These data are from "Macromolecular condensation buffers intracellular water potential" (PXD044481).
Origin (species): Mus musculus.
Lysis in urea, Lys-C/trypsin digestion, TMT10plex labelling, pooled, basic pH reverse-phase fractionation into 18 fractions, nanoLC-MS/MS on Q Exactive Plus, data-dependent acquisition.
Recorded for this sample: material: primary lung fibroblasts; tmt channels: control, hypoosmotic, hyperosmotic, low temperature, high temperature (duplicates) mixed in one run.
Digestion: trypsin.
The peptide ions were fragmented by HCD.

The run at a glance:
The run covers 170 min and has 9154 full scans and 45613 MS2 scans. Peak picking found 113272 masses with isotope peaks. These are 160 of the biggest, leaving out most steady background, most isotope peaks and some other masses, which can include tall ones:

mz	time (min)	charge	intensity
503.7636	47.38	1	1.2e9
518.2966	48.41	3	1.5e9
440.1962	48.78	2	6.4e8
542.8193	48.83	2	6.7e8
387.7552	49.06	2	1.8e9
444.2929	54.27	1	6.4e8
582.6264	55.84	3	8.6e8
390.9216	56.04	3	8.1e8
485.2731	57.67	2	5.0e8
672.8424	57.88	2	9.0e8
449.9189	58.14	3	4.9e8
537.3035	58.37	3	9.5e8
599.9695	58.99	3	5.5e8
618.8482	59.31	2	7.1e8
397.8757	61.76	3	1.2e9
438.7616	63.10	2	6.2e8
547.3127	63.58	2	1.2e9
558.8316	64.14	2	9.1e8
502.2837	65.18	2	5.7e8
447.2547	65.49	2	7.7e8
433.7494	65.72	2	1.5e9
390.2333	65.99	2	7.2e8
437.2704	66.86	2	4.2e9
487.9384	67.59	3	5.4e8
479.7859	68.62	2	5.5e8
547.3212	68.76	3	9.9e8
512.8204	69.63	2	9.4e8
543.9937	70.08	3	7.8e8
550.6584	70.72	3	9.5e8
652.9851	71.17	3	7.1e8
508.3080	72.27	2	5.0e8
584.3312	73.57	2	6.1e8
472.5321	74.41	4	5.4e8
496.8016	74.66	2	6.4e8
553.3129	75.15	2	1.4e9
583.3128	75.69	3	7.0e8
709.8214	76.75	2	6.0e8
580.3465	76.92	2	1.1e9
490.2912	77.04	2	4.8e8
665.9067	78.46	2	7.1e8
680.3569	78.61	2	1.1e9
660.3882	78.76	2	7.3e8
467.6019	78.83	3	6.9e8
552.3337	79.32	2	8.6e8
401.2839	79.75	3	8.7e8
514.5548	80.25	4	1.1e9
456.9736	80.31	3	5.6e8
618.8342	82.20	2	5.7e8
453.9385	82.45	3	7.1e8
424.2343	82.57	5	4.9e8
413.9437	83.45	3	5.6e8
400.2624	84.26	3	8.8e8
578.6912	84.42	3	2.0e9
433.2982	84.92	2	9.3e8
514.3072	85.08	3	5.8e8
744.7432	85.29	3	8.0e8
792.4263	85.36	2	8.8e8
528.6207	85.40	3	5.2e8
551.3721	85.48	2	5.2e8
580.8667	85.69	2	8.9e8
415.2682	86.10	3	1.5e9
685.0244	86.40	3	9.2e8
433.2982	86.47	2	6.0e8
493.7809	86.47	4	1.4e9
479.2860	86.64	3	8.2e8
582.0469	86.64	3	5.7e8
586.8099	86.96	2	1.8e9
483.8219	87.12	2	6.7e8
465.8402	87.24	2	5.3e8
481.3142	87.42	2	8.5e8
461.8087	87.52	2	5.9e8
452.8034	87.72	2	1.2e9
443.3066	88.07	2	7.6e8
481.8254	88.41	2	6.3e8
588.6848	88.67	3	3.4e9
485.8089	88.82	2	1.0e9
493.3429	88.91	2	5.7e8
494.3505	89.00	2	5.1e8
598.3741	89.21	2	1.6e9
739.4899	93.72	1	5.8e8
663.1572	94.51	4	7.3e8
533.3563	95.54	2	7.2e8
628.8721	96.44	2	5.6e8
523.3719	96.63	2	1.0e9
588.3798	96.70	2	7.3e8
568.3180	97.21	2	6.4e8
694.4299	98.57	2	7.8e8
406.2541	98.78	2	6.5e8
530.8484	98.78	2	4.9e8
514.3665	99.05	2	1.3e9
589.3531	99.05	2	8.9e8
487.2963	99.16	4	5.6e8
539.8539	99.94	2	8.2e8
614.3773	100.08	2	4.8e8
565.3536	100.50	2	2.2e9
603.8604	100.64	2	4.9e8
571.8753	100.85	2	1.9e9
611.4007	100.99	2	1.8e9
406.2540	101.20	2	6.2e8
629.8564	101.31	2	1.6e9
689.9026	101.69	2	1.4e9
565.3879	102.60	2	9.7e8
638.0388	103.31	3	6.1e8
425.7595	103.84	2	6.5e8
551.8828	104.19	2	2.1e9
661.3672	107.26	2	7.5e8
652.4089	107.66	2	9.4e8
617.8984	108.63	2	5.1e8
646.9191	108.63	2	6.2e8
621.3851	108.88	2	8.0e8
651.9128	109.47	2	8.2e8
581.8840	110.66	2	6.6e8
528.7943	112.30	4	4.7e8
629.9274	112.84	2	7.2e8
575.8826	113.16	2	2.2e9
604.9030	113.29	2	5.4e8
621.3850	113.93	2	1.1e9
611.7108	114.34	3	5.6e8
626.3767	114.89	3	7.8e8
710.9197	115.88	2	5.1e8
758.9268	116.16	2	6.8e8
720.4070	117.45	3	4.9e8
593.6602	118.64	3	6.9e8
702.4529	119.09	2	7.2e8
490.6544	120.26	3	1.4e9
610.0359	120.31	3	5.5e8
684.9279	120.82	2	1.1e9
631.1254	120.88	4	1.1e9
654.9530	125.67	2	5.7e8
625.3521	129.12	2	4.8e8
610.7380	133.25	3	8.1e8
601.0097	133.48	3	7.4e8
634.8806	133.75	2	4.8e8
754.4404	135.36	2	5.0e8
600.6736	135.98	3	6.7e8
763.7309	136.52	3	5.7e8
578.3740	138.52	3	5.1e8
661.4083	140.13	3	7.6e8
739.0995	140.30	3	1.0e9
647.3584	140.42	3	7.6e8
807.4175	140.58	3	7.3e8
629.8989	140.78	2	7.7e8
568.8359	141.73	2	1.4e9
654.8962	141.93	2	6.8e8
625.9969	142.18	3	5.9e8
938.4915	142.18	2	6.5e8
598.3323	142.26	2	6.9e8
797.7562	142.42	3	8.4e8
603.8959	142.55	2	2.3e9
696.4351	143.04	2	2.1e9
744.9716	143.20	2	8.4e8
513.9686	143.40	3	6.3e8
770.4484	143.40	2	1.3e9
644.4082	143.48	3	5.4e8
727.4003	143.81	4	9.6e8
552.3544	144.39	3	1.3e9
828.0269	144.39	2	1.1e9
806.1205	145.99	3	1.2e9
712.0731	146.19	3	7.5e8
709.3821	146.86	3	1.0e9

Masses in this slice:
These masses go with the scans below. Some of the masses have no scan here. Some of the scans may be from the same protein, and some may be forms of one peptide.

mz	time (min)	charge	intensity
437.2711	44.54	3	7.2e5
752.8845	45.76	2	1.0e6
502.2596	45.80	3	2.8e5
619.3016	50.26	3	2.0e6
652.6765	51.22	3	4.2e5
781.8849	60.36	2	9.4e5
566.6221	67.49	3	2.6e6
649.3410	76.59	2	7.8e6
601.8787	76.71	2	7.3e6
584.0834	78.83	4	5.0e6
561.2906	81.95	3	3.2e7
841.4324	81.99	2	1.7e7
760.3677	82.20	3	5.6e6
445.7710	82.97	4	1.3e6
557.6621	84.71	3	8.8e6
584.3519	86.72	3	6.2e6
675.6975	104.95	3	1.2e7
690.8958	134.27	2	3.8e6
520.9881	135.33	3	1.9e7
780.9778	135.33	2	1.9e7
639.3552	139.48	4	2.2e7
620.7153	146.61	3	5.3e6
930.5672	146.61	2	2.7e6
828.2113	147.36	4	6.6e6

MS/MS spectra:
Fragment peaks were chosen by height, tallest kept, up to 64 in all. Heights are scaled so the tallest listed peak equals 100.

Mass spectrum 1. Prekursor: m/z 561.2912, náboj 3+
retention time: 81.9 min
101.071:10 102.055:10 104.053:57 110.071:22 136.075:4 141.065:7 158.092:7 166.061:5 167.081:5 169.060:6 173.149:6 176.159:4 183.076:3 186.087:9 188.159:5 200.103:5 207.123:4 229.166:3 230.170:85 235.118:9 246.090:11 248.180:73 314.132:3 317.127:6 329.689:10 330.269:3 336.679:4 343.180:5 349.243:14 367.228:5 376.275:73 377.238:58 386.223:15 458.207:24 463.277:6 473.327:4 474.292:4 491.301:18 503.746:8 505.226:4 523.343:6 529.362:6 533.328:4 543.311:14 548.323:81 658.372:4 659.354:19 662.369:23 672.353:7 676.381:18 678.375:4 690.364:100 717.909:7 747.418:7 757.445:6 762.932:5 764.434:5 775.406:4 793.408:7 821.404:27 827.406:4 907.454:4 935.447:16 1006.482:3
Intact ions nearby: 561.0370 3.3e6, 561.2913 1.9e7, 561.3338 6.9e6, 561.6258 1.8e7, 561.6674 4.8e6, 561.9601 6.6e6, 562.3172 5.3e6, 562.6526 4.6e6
Labelled peaks:
* 376.28 = y1 +K[TMT6plex]
* 491.30 = y2 +D
* 548.32 = y3 +G
* 676.38 = y4 +Q
* 747.42 = y5 +A
* 377.24 = b1 +[TMT6plex]-F
* 474.29 = b2 +P
* 690.36 = b4 +SE
* 821.40 = b5 +M
* 935.45 = b6 +N
* 1006.48 = b7 +A
* 658.37 = y4-H2O
* 659.35 = y4-NH3
* 329.69 = y4-H2O 2+
* 543.31 = b3-H2O
* 672.35 = b4-H2O
* 349.24 = a1
* 533.33 = a3
* 662.37 = a4
* 793.41 = a5
* 907.45 = a6
* 158.09 = int NA-CO
* 186.09 = int NA
* 200.10 = int AQ
* 246.09 = int MN
* 314.13 = int PSE
* 317.13 = int MNA
* 101.07 = imm. Q
* 102.06 = imm. E
* 104.05 = imm. M
* 230.17 = whole tag
Likeliest peptide: [TMT6plex]-FPSEMNAQGDK[TMT6plex] [secure, 99%]

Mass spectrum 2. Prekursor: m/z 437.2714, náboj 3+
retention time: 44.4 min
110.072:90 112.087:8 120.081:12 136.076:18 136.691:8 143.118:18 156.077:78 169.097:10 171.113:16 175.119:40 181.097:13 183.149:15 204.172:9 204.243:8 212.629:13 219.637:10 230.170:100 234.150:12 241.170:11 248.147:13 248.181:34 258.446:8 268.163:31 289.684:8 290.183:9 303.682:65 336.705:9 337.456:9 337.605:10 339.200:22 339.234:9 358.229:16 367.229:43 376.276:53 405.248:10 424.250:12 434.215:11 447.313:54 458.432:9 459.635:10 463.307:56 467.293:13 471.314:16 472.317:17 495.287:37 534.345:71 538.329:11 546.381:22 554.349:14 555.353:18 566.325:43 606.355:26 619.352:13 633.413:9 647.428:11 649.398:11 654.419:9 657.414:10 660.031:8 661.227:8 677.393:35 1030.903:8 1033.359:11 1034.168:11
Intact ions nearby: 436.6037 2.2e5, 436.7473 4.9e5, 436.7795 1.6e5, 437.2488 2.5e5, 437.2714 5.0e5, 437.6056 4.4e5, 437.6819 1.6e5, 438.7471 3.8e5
Labelled peaks:
* 376.28 = y1 +K[TMT6plex]
* 463.31 = y2 +S
* 534.35 = y3 +A
* 633.41 = y4 +V
* 367.23 = b1 +[TMT6plex]-H
* 219.64 = b2 2+ +A
* 268.16 = b3 2+ +P
* 606.36 = b4 +A
* 303.68 = b4 2+
* 677.39 = b5 +A
* 339.20 = b5 2+
* 424.25 = b7 2+ +VA
* 339.23 = a1
* 649.40 = a5
* 110.07 = imm. H
* 230.17 = whole tag
Likeliest peptide: [TMT6plex]-HAPAAVASK[TMT6plex] [secure, 99%]

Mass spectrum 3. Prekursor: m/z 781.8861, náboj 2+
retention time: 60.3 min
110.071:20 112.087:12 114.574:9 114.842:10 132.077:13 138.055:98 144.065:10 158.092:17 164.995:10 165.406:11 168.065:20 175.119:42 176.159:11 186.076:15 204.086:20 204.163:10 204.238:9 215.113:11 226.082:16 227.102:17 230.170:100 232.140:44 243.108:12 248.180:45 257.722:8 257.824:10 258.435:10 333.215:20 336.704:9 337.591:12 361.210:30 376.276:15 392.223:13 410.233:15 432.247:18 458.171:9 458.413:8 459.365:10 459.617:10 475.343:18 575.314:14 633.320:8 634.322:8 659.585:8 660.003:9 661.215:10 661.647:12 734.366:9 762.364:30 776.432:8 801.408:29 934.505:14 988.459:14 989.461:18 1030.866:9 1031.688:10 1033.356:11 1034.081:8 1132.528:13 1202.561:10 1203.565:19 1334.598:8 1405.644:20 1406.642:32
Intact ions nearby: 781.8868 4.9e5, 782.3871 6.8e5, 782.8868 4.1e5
Labelled peaks:
* 175.12 = y1 +R
* 232.14 = y2 +G
* 575.31 = y5 +ITE
* 801.41 = y7 +PE
* 1202.56 = y11
* 361.21 = b1 +[TMT6plex]-M
* 432.25 = b2 +A
* 633.32 = b4 +SN
* 762.36 = b5 +E
* 988.46 = b7 +PE
* 158.09 = y1-NH3
* 215.11 = y2-NH3
* 333.22 = a1
* 734.37 = a5
* 112.09 = imm. R-NH3
* 230.17 = whole tag
Likeliest peptide: [TMT6plex]-MASNEPEITEGR [secure, 99%]

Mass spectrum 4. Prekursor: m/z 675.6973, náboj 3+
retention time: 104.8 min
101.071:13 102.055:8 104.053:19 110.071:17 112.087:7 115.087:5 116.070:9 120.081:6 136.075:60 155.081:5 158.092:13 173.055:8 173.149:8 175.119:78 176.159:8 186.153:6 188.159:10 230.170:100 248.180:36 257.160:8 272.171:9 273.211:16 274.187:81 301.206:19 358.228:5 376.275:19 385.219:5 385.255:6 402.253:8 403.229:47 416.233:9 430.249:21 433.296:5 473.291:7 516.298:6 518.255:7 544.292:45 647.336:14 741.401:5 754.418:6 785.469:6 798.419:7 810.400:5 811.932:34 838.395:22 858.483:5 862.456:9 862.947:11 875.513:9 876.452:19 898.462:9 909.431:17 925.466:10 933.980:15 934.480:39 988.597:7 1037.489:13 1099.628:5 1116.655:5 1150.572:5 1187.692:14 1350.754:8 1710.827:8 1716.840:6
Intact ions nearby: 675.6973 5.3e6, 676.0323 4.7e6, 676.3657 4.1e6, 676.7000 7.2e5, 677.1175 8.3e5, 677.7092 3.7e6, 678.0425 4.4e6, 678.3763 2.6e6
Labelled peaks:
* 175.12 = y1 +R
* 274.19 = y2 +V
* 403.23 = y3 +E
* 518.26 = y4 +D
* 875.51 = y5 +K[TMT6plex]
* 988.60 = y6 +I
* 1116.66 = y7 +Q
* 1187.69 = y8 +A
* 1350.75 = y9 +Y
* 741.40 = y10 2+ +M
* 798.42 = y11 2+ +N
* 862.95 = y12 2+ +E
* 301.21 = b1 +[TMT6plex]-A
* 430.25 = b2 +E
* 544.29 = b3 +N
* 838.40 = b5 +MY
* 909.43 = b6 +A
* 1037.49 = b7 +Q
* 1150.57 = b8 +I
* 754.42 = b9 2+ +K[TMT6plex]
* 811.93 = b10 2+ +D
* 876.45 = b11 2+ +E
* 158.09 = y1-NH3
* 257.16 = y2-NH3
* 385.22 = y3-H2O
* 858.48 = y5-NH3
* 1099.63 = y7-NH3
* 273.21 = a1
* 402.25 = a2
* 516.30 = a3
* 810.40 = a5
* 473.29 = int K[TMT6plex]D
* 101.07 = imm. Q
* 102.06 = imm. E
* 104.05 = imm. M
* 112.09 = imm. R-NH3
* 136.08 = imm. Y
* 230.17 = whole tag
Likeliest peptide: [TMT6plex]-AENMYAQIK[TMT6plex]DEVR [secure, 99%]

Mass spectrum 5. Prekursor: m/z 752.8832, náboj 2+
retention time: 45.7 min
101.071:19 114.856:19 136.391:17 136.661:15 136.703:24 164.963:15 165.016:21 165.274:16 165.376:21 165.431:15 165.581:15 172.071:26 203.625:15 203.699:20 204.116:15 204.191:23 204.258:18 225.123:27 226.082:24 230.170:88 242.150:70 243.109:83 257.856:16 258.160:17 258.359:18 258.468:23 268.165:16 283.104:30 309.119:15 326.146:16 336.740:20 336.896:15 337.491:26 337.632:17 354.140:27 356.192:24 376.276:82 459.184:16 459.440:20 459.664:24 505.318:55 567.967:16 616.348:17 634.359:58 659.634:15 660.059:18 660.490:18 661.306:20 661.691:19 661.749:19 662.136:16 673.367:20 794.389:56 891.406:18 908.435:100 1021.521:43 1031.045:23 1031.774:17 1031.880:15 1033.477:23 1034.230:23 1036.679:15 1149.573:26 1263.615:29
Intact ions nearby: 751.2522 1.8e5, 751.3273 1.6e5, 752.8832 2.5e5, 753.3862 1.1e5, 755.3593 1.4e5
Labelled peaks:
* 376.28 = y1 +K[TMT6plex]
* 505.32 = y2 +E
* 634.36 = y3 +E
* 794.39 = y4 +C[Carbamidomethyl]
* 908.44 = y5 +N
* 1021.52 = y6 +L
* 1149.57 = y8 +GA
* 1263.62 = y9 +N
* 242.15 = b2 +IQ
* 356.19 = b3 +N
* 616.35 = y3-H2O
* 891.41 = y5-NH3
* 225.12 = b2-NH3
* 243.11 = int NGA
* 101.07 = imm. Q
* 230.17 = whole tag
Likeliest peptide: IQNGALNC[Carbamidomethyl]EEK[TMT6plex] [secure, 99%]

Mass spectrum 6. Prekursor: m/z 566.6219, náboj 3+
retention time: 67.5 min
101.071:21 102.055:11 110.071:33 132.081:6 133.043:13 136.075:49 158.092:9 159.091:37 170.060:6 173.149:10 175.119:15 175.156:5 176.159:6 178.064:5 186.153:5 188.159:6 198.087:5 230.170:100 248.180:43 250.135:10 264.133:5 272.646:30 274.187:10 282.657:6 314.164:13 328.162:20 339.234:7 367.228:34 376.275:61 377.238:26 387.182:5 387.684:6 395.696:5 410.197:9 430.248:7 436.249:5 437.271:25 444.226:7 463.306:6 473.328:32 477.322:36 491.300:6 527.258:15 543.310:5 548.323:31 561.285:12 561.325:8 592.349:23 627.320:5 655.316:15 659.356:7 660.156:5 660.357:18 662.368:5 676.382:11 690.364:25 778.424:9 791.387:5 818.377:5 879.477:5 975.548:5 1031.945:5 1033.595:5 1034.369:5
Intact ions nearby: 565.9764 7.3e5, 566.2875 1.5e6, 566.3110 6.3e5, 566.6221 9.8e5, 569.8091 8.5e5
Compared with scan 1, this peptide measures about 15.99 Da heavier. Recurring here: that scan's b1, b4, y1, y2, y3 and y4.
Labelled peaks:
* 376.28 = y1 +K[TMT6plex]
* 491.30 = y2 +D
* 548.32 = y3 +G
* 676.38 = y4 +Q
* 377.24 = b1 +[TMT6plex]-F
* 561.33 = b3 +PS
* 690.36 = b4 +E
* 659.36 = y4-NH3
* 543.31 = b3-H2O
* 662.37 = a4
* 101.07 = imm. Q
* 102.06 = imm. E
* 230.17 = whole tag
Likeliest peptide: [TMT6plex]-FPSEM[Oxidation]NAQGDK[TMT6plex] [probable, 95%]
Apparently also in the isolation window: [TMT6plex]-HC[Carbamidomethyl]QYTWDTK[TMT6plex], 3+, precursor 566.29. Ions: y2 477.32, b2 527.26, y3 592.35, b3 655.32, y4 778.42, b4 818.38, y5 879.48

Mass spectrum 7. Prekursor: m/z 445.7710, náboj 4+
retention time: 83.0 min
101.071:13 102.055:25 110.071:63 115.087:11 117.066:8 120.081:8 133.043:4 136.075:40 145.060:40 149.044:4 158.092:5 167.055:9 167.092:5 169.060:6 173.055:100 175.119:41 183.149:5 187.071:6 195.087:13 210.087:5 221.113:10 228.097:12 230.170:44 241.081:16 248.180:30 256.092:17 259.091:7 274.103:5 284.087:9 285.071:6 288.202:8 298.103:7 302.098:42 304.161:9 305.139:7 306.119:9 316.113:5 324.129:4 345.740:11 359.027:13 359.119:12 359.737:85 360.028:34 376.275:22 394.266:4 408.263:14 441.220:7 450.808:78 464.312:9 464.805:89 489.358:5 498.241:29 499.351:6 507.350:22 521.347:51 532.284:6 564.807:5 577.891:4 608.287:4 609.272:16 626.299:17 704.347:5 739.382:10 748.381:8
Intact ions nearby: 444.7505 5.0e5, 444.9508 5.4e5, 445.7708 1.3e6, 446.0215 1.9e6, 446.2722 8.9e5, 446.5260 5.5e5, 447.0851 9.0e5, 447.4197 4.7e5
Labelled peaks:
* 175.12 = y1 +R
* 304.16 = y2 +E
* 441.22 = y3 +H
* 221.11 = y3 2+
* 498.24 = y4 +G
* 626.30 = y5 +Q
* 739.38 = y6 +L
* 359.74 = b2 2+ +[TMT6plex]-MK[TMT6plex]
* 408.26 = b3 2+ +P
* 464.81 = b4 2+ +I
* 521.35 = b5 2+ +L
* 577.89 = b6 2+ +L
* 158.09 = y1-NH3
* 608.29 = y5-H2O
* 609.27 = y5-NH3
* 305.14 = y5-NH3 2+
* 306.12 = int GHE-H2O
* 324.13 = int GHE
* 101.07 = imm. Q
* 102.06 = imm. E
* 110.07 = imm. H
* 230.17 = whole tag
Likeliest peptide: [TMT6plex]-MK[TMT6plex]PILLQGHER [secure, 99%]

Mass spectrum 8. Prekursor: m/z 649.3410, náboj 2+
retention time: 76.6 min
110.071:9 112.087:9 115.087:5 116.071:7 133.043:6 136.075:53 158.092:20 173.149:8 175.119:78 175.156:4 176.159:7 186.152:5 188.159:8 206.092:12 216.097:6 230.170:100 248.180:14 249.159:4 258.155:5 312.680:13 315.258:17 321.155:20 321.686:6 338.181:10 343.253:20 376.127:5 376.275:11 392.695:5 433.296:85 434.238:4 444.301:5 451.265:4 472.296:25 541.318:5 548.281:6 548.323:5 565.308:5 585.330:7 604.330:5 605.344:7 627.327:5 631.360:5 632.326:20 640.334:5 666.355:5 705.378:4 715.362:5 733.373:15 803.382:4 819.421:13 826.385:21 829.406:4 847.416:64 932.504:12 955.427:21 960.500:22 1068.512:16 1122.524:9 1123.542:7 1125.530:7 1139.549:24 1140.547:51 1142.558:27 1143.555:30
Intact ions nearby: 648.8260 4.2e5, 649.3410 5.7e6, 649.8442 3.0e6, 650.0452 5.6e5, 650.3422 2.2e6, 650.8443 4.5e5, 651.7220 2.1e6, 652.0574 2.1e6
Labelled peaks:
* 175.12 = y1 +R
* 338.18 = y2 +Y
* 451.27 = y3 +L
* 565.31 = y4 +N
* 666.36 = y5 +T
* 826.39 = y6 +C[Carbamidomethyl]
* 955.43 = y7 +E
* 343.25 = b1 +[TMT6plex]-L
* 472.30 = b2 +E
* 632.33 = b3 +C[Carbamidomethyl]
* 733.37 = b4 +T
* 847.42 = b5 +N
* 960.50 = b6 +L
* 158.09 = y1-NH3
* 321.16 = y2-NH3
* 434.24 = y3-NH3
* 548.28 = y4-NH3
* 715.36 = b4-H2O
* 829.41 = b5-H2O
* 315.26 = a1
* 444.30 = a2
* 604.33 = a3
* 705.38 = a4
* 819.42 = a5
* 932.50 = a6
* 640.33 = parent-H2O 2+
* 216.10 = int TN
* 376.13 = int C[Carbamidomethyl]TN
* 112.09 = imm. R-NH3
* 133.04 = imm. C(cam)
* 136.08 = imm. Y
* 230.17 = whole tag
Likeliest peptide: [TMT6plex]-LEC[Carbamidomethyl]TNLYR [secure, 99%]

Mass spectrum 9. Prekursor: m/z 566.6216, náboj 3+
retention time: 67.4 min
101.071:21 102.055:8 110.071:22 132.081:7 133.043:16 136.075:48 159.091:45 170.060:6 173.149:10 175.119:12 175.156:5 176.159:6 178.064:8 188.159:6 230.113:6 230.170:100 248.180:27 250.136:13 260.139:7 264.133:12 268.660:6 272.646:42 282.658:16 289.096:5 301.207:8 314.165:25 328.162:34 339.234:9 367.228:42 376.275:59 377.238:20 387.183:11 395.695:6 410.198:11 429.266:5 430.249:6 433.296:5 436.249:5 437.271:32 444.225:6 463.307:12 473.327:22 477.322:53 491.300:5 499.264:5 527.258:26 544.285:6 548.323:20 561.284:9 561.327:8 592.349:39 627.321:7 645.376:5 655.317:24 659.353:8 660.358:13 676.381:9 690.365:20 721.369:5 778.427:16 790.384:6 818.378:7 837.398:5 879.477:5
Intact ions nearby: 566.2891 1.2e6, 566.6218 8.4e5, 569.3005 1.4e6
The same precursor as scan 6 and at about the same time. The peaks in common include that scan's b1, b3, b4, y1, y2, y3 and y4.
Labelled peaks:
* 376.28 = y1 +K[TMT6plex]
* 491.30 = y2 +D
* 548.32 = y3 +G
* 676.38 = y4 +Q
* 377.24 = b1 +[TMT6plex]-F
* 561.33 = b3 +PS
* 690.37 = b4 +E
* 837.40 = b5 +M[Oxidation]
* 659.35 = y4-NH3
* 101.07 = imm. Q
* 102.06 = imm. E
* 230.17 = whole tag
Likeliest peptide: [TMT6plex]-FPSEM[Oxidation]NAQGDK[TMT6plex] [probable, 90%]
Apparently also in the isolation window: [TMT6plex]-HC[Carbamidomethyl]QYTWDTK[TMT6plex], 3+, precursor 566.29. Ions: y2 477.32, b2 527.26, y3 592.35, b3 655.32, y4 778.43, b4 818.38, y5 879.48

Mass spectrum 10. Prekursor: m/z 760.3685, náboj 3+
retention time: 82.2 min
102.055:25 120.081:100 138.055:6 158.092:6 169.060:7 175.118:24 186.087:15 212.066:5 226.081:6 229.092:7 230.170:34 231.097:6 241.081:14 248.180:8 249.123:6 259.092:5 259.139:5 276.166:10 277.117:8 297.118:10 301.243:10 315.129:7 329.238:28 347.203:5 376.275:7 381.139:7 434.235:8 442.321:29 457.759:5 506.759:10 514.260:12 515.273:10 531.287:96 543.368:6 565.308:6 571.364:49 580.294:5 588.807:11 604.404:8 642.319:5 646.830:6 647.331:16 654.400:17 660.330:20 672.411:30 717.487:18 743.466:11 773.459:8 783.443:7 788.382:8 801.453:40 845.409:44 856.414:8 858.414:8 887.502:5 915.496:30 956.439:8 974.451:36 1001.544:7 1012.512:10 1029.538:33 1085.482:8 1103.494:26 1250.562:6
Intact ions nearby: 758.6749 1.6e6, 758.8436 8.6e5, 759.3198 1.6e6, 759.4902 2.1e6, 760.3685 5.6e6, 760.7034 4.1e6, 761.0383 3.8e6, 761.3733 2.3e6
Labelled peaks:
* 175.12 = y1 +R
* 276.17 = y2 +T
* 347.20 = y3 +A
* 434.24 = y4 +S
* 531.29 = y5 +P
* 660.33 = y6 +E
* 788.38 = y7 +Q
* 845.41 = y8 +G
* 974.45 = y9 +E
* 1103.49 = y10 +E
* 1250.56 = y11 +F
* 329.24 = b1 +[TMT6plex]-V
* 442.32 = b2 +L
* 571.36 = b3 +E
* 672.41 = b4 +T
* 801.45 = b5 +E
* 915.50 = b6 +N
* 1029.54 = b7 +N
* 158.09 = y1-NH3
* 259.14 = y2-NH3
* 514.26 = y5-NH3
* 642.32 = y6-H2O
* 956.44 = y9-H2O
* 1085.48 = y10-H2O
* 654.40 = b4-H2O
* 783.44 = b5-H2O
* 1012.51 = b7-NH3
* 301.24 = a1
* 543.37 = a3
* 773.46 = a5
* 887.50 = a6
* 1001.54 = a7
* 186.09 = int GQ
* 229.09 = int NN
* 231.10 = int ET
* 241.08 = int EE-H2O
* 249.12 = int FE-CO
* 259.09 = int EE
* 277.12 = int FE
* 297.12 = int EGQ-H2O
* 315.13 = int EGQ
* 102.06 = imm. E
* 120.08 = imm. F
* 230.17 = whole tag
Likeliest peptide: [TMT6plex]-VLETENNFEEGQEPSATR [secure, 99%]

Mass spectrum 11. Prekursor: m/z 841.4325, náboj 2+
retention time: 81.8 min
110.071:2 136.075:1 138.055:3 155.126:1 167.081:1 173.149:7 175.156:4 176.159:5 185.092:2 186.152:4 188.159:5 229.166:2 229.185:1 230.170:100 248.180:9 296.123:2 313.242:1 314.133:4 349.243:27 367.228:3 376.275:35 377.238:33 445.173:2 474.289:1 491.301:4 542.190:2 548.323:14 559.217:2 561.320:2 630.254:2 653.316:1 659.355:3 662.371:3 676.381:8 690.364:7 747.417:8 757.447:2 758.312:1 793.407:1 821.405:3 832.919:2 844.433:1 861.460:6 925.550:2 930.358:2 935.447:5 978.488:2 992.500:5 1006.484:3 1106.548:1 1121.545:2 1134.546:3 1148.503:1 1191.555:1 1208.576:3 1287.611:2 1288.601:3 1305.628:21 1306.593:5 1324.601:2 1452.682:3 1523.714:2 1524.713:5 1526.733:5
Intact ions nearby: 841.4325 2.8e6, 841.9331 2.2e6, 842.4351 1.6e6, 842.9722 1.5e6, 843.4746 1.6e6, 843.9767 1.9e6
Same neutral mass as scan 1, in a different charge state and at about the same time. Recurring here: scan 1's b5, b6, b7, y1, y2, y3, y4 and y5.
Labelled peaks:
* 376.28 = y1 +K[TMT6plex]
* 491.30 = y2 +D
* 548.32 = y3 +G
* 676.38 = y4 +Q
* 747.42 = y5 +A
* 861.46 = y6 +N
* 992.50 = y7 +M
* 1121.55 = y8 +E
* 1208.58 = y9 +S
* 1305.63 = y10 +P
* 653.32 = y10 2+
* 377.24 = b1 +[TMT6plex]-F
* 474.29 = b2 +P
* 561.32 = b3 +S
* 690.36 = b4 +E
* 821.41 = b5 +M
* 935.45 = b6 +N
* 1006.48 = b7 +A
* 1134.55 = b8 +Q
* 1191.56 = b9 +G
* 1306.59 = b10 +D
* 659.36 = y4-NH3
* 844.43 = y6-NH3
* 1287.61 = y10-H2O
* 349.24 = a1
* 662.37 = a4
* 793.41 = a5
* 978.49 = a7
* 1106.55 = a8
* 832.92 = parent-NH3 2+
* 167.08 = int PS-H2O
* 185.09 = int PS
* 296.12 = int PSE-H2O
* 314.13 = int PSE
* 445.17 = int PSEM
* 559.22 = int PSEMN
* 630.25 = int PSEMNA
* 230.17 = whole tag
Likeliest peptide: [TMT6plex]-FPSEMNAQGDK[TMT6plex] [secure, 99%]

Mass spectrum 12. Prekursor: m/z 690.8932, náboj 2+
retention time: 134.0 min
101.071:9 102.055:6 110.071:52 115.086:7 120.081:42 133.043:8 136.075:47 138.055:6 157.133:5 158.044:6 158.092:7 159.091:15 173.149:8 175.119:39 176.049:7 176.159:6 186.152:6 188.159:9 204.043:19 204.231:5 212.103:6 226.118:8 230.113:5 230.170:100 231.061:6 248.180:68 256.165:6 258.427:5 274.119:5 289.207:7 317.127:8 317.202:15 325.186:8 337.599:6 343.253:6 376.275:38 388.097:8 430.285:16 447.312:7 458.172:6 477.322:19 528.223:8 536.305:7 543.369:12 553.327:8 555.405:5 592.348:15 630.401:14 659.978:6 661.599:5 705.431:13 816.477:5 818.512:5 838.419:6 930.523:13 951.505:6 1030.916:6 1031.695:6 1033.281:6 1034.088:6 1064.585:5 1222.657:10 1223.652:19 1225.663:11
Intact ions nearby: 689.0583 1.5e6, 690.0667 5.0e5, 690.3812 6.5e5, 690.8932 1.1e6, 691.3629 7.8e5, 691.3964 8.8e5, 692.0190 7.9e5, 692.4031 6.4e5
Labelled peaks:
* 175.12 = y1 +R
* 838.42 = y6
* 951.51 = y7 +I
* 1064.59 = y8 +L
* 317.20 = b1 +[TMT6plex]-S
* 430.29 = b2 +L
* 543.37 = b3 +I
* 630.40 = b4 +S
* 816.48 = b5 +W
* 930.52 = b6 +N
* 158.09 = y1-NH3
* 289.21 = a1
* 136.08 = imm. Y
* 159.09 = imm. W
* 230.17 = whole tag
Likeliest peptide: [TMT6plex]-SLISWNYLR [secure, 99%]

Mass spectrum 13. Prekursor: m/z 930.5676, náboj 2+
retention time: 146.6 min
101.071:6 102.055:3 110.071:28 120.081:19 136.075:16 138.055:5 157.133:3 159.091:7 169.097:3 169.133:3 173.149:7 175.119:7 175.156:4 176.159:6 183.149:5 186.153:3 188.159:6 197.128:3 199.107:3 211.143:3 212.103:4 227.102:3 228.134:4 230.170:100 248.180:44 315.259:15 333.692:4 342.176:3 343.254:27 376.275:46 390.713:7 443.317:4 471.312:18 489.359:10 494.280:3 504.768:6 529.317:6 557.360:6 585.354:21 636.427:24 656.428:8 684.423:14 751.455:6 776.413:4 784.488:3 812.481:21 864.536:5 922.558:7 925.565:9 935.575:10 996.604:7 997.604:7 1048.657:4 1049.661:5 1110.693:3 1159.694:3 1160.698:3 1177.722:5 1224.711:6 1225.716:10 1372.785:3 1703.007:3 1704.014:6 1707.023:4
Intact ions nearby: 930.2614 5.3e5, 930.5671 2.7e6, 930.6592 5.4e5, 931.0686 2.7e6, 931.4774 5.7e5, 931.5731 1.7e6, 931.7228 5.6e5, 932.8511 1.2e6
Labelled peaks:
* 376.28 = y1 +K[TMT6plex]
* 489.36 = y2 +L
* 636.43 = y3 +F
* 751.46 = y4 +D
* 864.54 = y5 +L
* 935.58 = y6 +A
* 1048.66 = y7 +I
* 343.25 = b1 +[TMT6plex]-L
* 471.31 = b2 +Q
* 585.35 = b3 +N
* 684.42 = b4 +V
* 812.48 = b5 +Q
* 925.57 = b6 +I
* 996.60 = b7 +A
* 1224.71 = b9 +LD
* 1159.69 = y8-NH3
* 315.26 = a1
* 443.32 = a2
* 557.36 = a3
* 656.43 = a4
* 784.49 = a5
* 228.13 = int VQ
* 342.18 = int QNV
* 101.07 = imm. Q
* 120.08 = imm. F
* 230.17 = whole tag
* 997.60 = b7 isotope
* 1049.66 = y7 isotope
* 1160.70 = y8-NH3 isotope
Likeliest peptide: [TMT6plex]-LQNVQIALDFLK[TMT6plex] [secure, 99%]

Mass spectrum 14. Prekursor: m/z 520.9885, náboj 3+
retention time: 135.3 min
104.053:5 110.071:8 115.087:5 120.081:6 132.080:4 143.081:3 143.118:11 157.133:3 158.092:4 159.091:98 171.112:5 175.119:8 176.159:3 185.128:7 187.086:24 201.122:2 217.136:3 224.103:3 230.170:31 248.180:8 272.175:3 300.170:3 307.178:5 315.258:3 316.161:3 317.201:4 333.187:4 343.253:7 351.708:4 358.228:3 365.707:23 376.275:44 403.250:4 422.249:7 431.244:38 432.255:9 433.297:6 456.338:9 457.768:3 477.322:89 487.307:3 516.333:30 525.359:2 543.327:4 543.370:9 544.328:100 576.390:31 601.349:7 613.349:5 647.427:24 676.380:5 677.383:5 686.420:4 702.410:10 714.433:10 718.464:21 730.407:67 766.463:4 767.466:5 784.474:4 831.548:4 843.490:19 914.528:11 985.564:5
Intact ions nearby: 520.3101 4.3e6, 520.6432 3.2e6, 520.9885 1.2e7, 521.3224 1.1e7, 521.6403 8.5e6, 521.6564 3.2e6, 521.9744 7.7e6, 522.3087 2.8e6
Labelled peaks:
* 376.28 = y1 +K[TMT6plex]
* 477.32 = y2 +T
* 576.39 = y3 +V
* 647.43 = y4 +A
* 718.46 = y5 +A
* 831.55 = y6 +L
* 317.20 = b1 +[TMT6plex]-S
* 431.24 = b2 +N
* 544.33 = b3 +I
* 730.41 = b4 +W
* 843.49 = b5 +L
* 914.53 = b6 +A
* 985.56 = b7 +A
* 403.25 = a2
* 516.33 = a3
* 702.41 = a4
* 115.09 = int AA-CO
* 143.08 = int AA
* 143.12 = int AV-CO
* 157.13 = int LA-CO
* 171.11 = int AV
* 185.13 = int LA
* 201.12 = int VT
* 272.18 = int IW-CO
* 300.17 = int IW
* 159.09 = imm. W
* 230.17 = whole tag
Likeliest peptide: [TMT6plex]-SNIWLAAVTK[TMT6plex] [secure, 99%]
Apparently also in the isolation window: [TMT6plex]-LLSPGSVMLVSAR, 3+, precursor 520.31. Ions: y1 175.12, y3 333.19, y4 432.26, b2 456.34, b3 543.37, y6 676.38, b6 784.47

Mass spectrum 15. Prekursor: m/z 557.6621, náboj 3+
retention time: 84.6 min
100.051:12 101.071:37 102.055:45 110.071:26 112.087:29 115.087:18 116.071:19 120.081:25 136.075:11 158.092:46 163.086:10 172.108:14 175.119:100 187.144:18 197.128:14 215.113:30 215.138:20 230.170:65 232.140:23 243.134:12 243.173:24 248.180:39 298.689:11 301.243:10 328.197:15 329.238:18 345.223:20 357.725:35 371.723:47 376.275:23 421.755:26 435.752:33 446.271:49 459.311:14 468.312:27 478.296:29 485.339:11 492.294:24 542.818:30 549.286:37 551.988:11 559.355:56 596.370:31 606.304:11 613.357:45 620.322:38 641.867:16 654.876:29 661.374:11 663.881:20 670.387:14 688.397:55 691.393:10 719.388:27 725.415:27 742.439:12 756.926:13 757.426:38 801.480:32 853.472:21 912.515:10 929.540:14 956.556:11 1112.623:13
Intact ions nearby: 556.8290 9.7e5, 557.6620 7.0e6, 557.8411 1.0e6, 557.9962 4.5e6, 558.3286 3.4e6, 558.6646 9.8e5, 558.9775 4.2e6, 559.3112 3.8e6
Labelled peaks:
* 175.12 = y1 +R
* 232.14 = y2 +G
* 345.22 = y3 +L
* 446.27 = y4 +T
* 559.36 = y5 +L
* 688.40 = y6 +E
* 801.48 = y7 +L
* 929.54 = y8 +Q
* 329.24 = b1 +[TMT6plex]-V
* 485.34 = b2 +R
* 243.17 = b2 2+
* 742.44 = b4 +QE
* 371.72 = b4 2+
* 435.75 = b5 2+ +Q
* 492.29 = b6 2+ +L
* 1112.62 = b7 +E
* 613.36 = b8 2+ +L
* 663.88 = b9 2+ +T
* 158.09 = y1-NH3
* 215.11 = y2-NH3
* 328.20 = y3-NH3
* 670.39 = y6-H2O
* 912.52 = y8-NH3
* 468.31 = b2-NH3
* 596.37 = b3-NH3
* 298.69 = b3-NH3 2+
* 725.42 = b4-NH3
* 853.47 = b5-NH3
* 654.88 = b9-H2O 2+
* 301.24 = a1
* 551.99 = parent-NH3 3+
* 187.14 = int LT-CO
* 197.13 = int LT-H2O
* 215.14 = int LT
* 243.13 = int LE
* 101.07 = imm. Q
* 102.06 = imm. E
* 112.09 = imm. R-NH3
* 230.17 = whole tag
Likeliest peptide: [TMT6plex]-VRQEQLELTLGR [secure, 99%]

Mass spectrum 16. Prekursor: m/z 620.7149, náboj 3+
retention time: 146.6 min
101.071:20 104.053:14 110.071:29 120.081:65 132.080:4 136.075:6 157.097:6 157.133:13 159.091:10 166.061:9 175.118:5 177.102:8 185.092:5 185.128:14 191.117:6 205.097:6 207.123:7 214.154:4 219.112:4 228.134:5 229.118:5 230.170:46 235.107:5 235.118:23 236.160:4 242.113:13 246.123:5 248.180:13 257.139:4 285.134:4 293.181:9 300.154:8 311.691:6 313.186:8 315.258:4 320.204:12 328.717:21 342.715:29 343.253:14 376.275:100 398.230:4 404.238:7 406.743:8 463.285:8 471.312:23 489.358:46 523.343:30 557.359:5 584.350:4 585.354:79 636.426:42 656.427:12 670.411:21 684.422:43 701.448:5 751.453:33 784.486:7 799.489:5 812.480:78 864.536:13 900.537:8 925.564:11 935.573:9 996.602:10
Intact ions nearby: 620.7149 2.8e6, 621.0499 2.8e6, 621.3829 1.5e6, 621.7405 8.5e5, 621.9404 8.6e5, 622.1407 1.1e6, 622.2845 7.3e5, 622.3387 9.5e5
Same neutral mass as scan 13, at another charge and at about the same time. Recurring here: that scan's b6, b7, y1, y2, y3, y4, y5 and y6.
Labelled peaks:
* 376.28 = y1 +K[TMT6plex]
* 489.36 = y2 +L
* 636.43 = y3 +F
* 751.45 = y4 +D
* 864.54 = y5 +L
* 935.57 = y6 +A
* 343.25 = b1 +[TMT6plex]-L
* 471.31 = b2 +Q
* 585.35 = b3 +N
* 684.42 = b4 +V
* 812.48 = b5 +Q
* 925.56 = b6 +I
* 996.60 = b7 +A
* 315.26 = a1
* 557.36 = a3
* 656.43 = a4
* 784.49 = a5
* 157.13 = int IA-CO
* 185.13 = int IA
* 228.13 = int VQ
* 229.12 = int LD
* 300.15 = int ALD
* 313.19 = int QIA
* 101.07 = imm. Q
* 120.08 = imm. F
* 230.17 = whole tag
Likeliest peptide: [TMT6plex]-LQNVQIALDFLK[TMT6plex] [secure, 99%]

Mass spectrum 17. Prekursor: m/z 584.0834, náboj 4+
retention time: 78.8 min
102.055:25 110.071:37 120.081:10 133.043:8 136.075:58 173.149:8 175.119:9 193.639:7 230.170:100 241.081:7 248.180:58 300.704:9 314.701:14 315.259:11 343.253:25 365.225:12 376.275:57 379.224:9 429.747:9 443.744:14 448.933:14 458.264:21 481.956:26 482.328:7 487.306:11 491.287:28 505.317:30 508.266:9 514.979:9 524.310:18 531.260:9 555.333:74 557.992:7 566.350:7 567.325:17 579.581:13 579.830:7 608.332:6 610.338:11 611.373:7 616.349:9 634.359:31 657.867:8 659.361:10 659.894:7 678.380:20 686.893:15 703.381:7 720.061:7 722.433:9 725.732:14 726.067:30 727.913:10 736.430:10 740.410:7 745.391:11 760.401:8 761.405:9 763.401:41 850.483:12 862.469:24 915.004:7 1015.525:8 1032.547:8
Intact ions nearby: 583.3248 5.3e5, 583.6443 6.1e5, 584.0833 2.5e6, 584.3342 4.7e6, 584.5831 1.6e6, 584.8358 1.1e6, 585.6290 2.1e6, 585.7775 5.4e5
Labelled peaks:
* 376.28 = y1 +K[TMT6plex]
* 505.32 = y2 +E
* 634.36 = y3 +E
* 763.40 = y4 +E
* 862.47 = y5 +V
* 659.89 = y7 2+ +K[TMT6plex]V
* 193.64 = b1 2+ +[TMT6plex]-R
* 314.70 = b3 2+ +LE
* 379.22 = b4 2+ +E
* 443.74 = b5 2+ +E
* 1015.53 = b6 +E
* 508.27 = b6 2+
* 686.89 = b7 2+ +K[TMT6plex]
* 458.26 = b7 3+
* 736.43 = b8 2+ +V
* 491.29 = b8 3+
* 524.31 = b9 3+ +V
* 850.48 = b10 2+ +E
* 567.33 = b10 3+
* 915.00 = b11 2+ +E
* 610.34 = b11 3+
* 487.31 = y2-H2O
* 616.35 = y3-H2O
* 745.39 = y4-H2O
* 482.33 = b2-NH3
* 611.37 = b3-NH3
* 740.41 = b4-NH3
* 678.38 = b7-NH3 2+
* 727.91 = b8-NH3 2+
* 579.58 = parent-H2O 4+
* 579.83 = parent-NH3 4+
* 102.06 = imm. E
* 230.17 = whole tag
Likeliest peptide: [TMT6plex]-RLEEEEK[TMT6plex]VVEEEK[TMT6plex] [secure, 99%]

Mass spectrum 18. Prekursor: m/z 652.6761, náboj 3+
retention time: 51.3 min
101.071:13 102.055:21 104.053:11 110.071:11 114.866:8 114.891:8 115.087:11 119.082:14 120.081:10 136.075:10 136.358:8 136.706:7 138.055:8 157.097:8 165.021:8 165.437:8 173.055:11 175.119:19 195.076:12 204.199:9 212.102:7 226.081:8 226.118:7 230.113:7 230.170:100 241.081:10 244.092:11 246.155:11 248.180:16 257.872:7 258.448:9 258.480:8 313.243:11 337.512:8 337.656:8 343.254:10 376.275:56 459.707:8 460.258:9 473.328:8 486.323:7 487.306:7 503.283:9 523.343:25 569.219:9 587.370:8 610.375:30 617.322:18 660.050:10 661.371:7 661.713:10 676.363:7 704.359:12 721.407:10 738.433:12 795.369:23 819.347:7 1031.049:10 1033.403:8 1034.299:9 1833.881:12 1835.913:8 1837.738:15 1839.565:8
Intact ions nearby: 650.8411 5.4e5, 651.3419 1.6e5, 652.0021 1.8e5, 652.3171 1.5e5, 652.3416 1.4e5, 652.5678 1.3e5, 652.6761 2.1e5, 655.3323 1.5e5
Labelled peaks: no assignments
Likeliest peptide: unassigned

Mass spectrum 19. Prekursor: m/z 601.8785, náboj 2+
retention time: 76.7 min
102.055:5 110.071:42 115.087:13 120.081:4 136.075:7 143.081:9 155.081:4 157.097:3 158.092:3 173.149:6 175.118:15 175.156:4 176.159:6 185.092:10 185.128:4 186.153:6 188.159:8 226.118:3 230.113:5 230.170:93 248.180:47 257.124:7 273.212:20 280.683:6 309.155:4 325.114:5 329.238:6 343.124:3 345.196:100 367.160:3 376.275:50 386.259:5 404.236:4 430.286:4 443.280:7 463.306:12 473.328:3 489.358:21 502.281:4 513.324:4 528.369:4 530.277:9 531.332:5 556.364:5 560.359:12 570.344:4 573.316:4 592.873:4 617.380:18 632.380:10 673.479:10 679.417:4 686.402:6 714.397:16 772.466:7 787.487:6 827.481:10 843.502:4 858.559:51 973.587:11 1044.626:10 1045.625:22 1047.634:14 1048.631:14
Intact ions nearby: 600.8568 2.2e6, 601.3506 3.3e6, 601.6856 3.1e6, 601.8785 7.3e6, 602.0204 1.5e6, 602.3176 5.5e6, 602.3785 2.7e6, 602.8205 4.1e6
Labelled peaks:
* 376.28 = y1 +K[TMT6plex]
* 489.36 = y2 +L
* 673.48 = y4 +AL
* 858.56 = y6 +GQ
* 345.20 = b1 +[TMT6plex]-N[Deamidated]
* 530.28 = b3 +GQ
* 714.40 = b5 +AL
* 827.48 = b6 +L
* 502.28 = a3
* 686.40 = a5
* 592.87 = parent-H2O 2+
* 257.12 = int GQA
* 230.17 = whole tag
Likeliest peptide: [TMT6plex]-N[Deamidated]GQALLK[TMT6plex] [probable, 90%]

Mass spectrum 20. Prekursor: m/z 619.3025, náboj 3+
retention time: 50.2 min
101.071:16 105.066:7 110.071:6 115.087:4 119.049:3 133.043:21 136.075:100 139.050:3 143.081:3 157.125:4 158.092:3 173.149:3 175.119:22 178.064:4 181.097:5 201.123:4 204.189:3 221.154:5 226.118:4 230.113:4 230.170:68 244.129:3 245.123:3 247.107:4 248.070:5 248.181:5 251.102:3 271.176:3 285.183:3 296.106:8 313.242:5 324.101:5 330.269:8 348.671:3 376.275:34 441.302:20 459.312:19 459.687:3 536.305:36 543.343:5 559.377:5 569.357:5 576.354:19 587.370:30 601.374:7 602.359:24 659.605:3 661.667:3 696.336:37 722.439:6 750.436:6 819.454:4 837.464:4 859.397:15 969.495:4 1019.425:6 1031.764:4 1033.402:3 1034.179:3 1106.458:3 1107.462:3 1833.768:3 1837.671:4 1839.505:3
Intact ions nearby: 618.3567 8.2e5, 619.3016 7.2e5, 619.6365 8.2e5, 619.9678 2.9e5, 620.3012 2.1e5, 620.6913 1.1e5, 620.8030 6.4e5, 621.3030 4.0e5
Labelled peaks:
* 376.28 = y1 +K[TMT6plex]
* 536.31 = y2 +C[Carbamidomethyl]
* 696.34 = y3 +C[Carbamidomethyl]
* 348.67 = y3 2+
* 859.40 = y4 +Y
* 1019.43 = y5 +C[Carbamidomethyl]
* 1106.46 = y6 +S
* 459.31 = b2 +K[TMT6plex]T
* 587.37 = b3 +Q
* 750.44 = b4 +Y
* 837.46 = b5 +S
* 441.30 = b2-H2O
* 221.15 = b2-H2O 2+
* 569.36 = b3-H2O
* 285.18 = b3-H2O 2+
* 819.45 = b5-H2O
* 330.27 = a1
* 559.38 = a3
* 722.44 = a4
* 230.11 = int TQ
* 248.07 = int SC[Carbamidomethyl]
* 251.10 = int YS
* 296.11 = int C[Carbamidomethyl]Y-CO
* 324.10 = int C[Carbamidomethyl]Y
* 101.07 = imm. Q
* 133.04 = imm. C(cam)
* 136.08 = imm. Y
* 230.17 = whole tag
* 1107.46 = y6 isotope
Likeliest peptide: K[TMT6plex]TQYSC[Carbamidomethyl]YC[Carbamidomethyl]C[Carbamidomethyl]K[TMT6plex] [secure, 98%]

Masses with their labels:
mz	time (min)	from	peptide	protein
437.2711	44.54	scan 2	[TMT6plex]-HAPAAVASK[TMT6plex]	Tes
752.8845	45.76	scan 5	IQNGALNC[Carbamidomethyl]EEK[TMT6plex]	Macf1
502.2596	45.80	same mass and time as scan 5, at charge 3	IQNGALNC[Carbamidomethyl]EEK[TMT6plex]	Macf1
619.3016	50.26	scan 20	K[TMT6plex]TQYSC[Carbamidomethyl]YC[Carbamidomethyl]C[Carbamidomethyl]K[TMT6plex]	Tes
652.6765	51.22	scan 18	unassigned	-
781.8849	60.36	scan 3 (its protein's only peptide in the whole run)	[TMT6plex]-MASNEPEITEGR	Plekhh2 (rests on one peptide)
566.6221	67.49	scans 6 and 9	[TMT6plex]-FPSEM[Oxidation]NAQGDK[TMT6plex]	Tes
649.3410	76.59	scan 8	[TMT6plex]-LEC[Carbamidomethyl]TNLYR	Macf1
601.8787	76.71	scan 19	[TMT6plex]-N[Deamidated]GQALLK[TMT6plex]	Macf1
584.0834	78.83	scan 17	[TMT6plex]-RLEEEEK[TMT6plex]VVEEEK[TMT6plex]	Macf1
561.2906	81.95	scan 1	[TMT6plex]-FPSEMNAQGDK[TMT6plex]	Tes
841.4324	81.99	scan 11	[TMT6plex]-FPSEMNAQGDK[TMT6plex]	Tes
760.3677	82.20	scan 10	[TMT6plex]-VLETENNFEEGQEPSATR	Macf1
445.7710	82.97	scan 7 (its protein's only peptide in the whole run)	[TMT6plex]-MK[TMT6plex]PILLQGHER	Eif3i (rests on one peptide)
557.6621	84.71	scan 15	[TMT6plex]-VRQEQLELTLGR	Macf1
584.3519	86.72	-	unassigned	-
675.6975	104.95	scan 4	[TMT6plex]-AENMYAQIK[TMT6plex]DEVR	Macf1
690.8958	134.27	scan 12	[TMT6plex]-SLISWNYLR	Macf1
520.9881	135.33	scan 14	[TMT6plex]-SNIWLAAVTK[TMT6plex]	Ap2m1
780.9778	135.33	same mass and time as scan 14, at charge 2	[TMT6plex]-SNIWLAAVTK[TMT6plex]	Ap2m1
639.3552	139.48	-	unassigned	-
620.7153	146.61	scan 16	[TMT6plex]-LQNVQIALDFLK[TMT6plex]	Macf1
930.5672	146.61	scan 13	[TMT6plex]-LQNVQIALDFLK[TMT6plex]	Macf1
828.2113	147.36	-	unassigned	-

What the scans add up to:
- Scans 1, 2, 6, 9, 11 and 20: 3 peptides of Testin (Tes, P47226). These scans cover residues 199-209, 217-225 and 233-242 of its 423 residues.
- Scans 4, 5, 8, 10, 12, 13, 15, 16, 17 and 19: 9 peptides of Microtubule-actin cross-linking factor 1, isoforms 1/2/3/4 (Macf1, Q9QXZ0). These scans cover residues 136-147, 436-446, 521-528, 956-964, 1412-1424, 3911-3928, 5182-5193, 5475-5481 and 5824-5836 of its 7354 residues.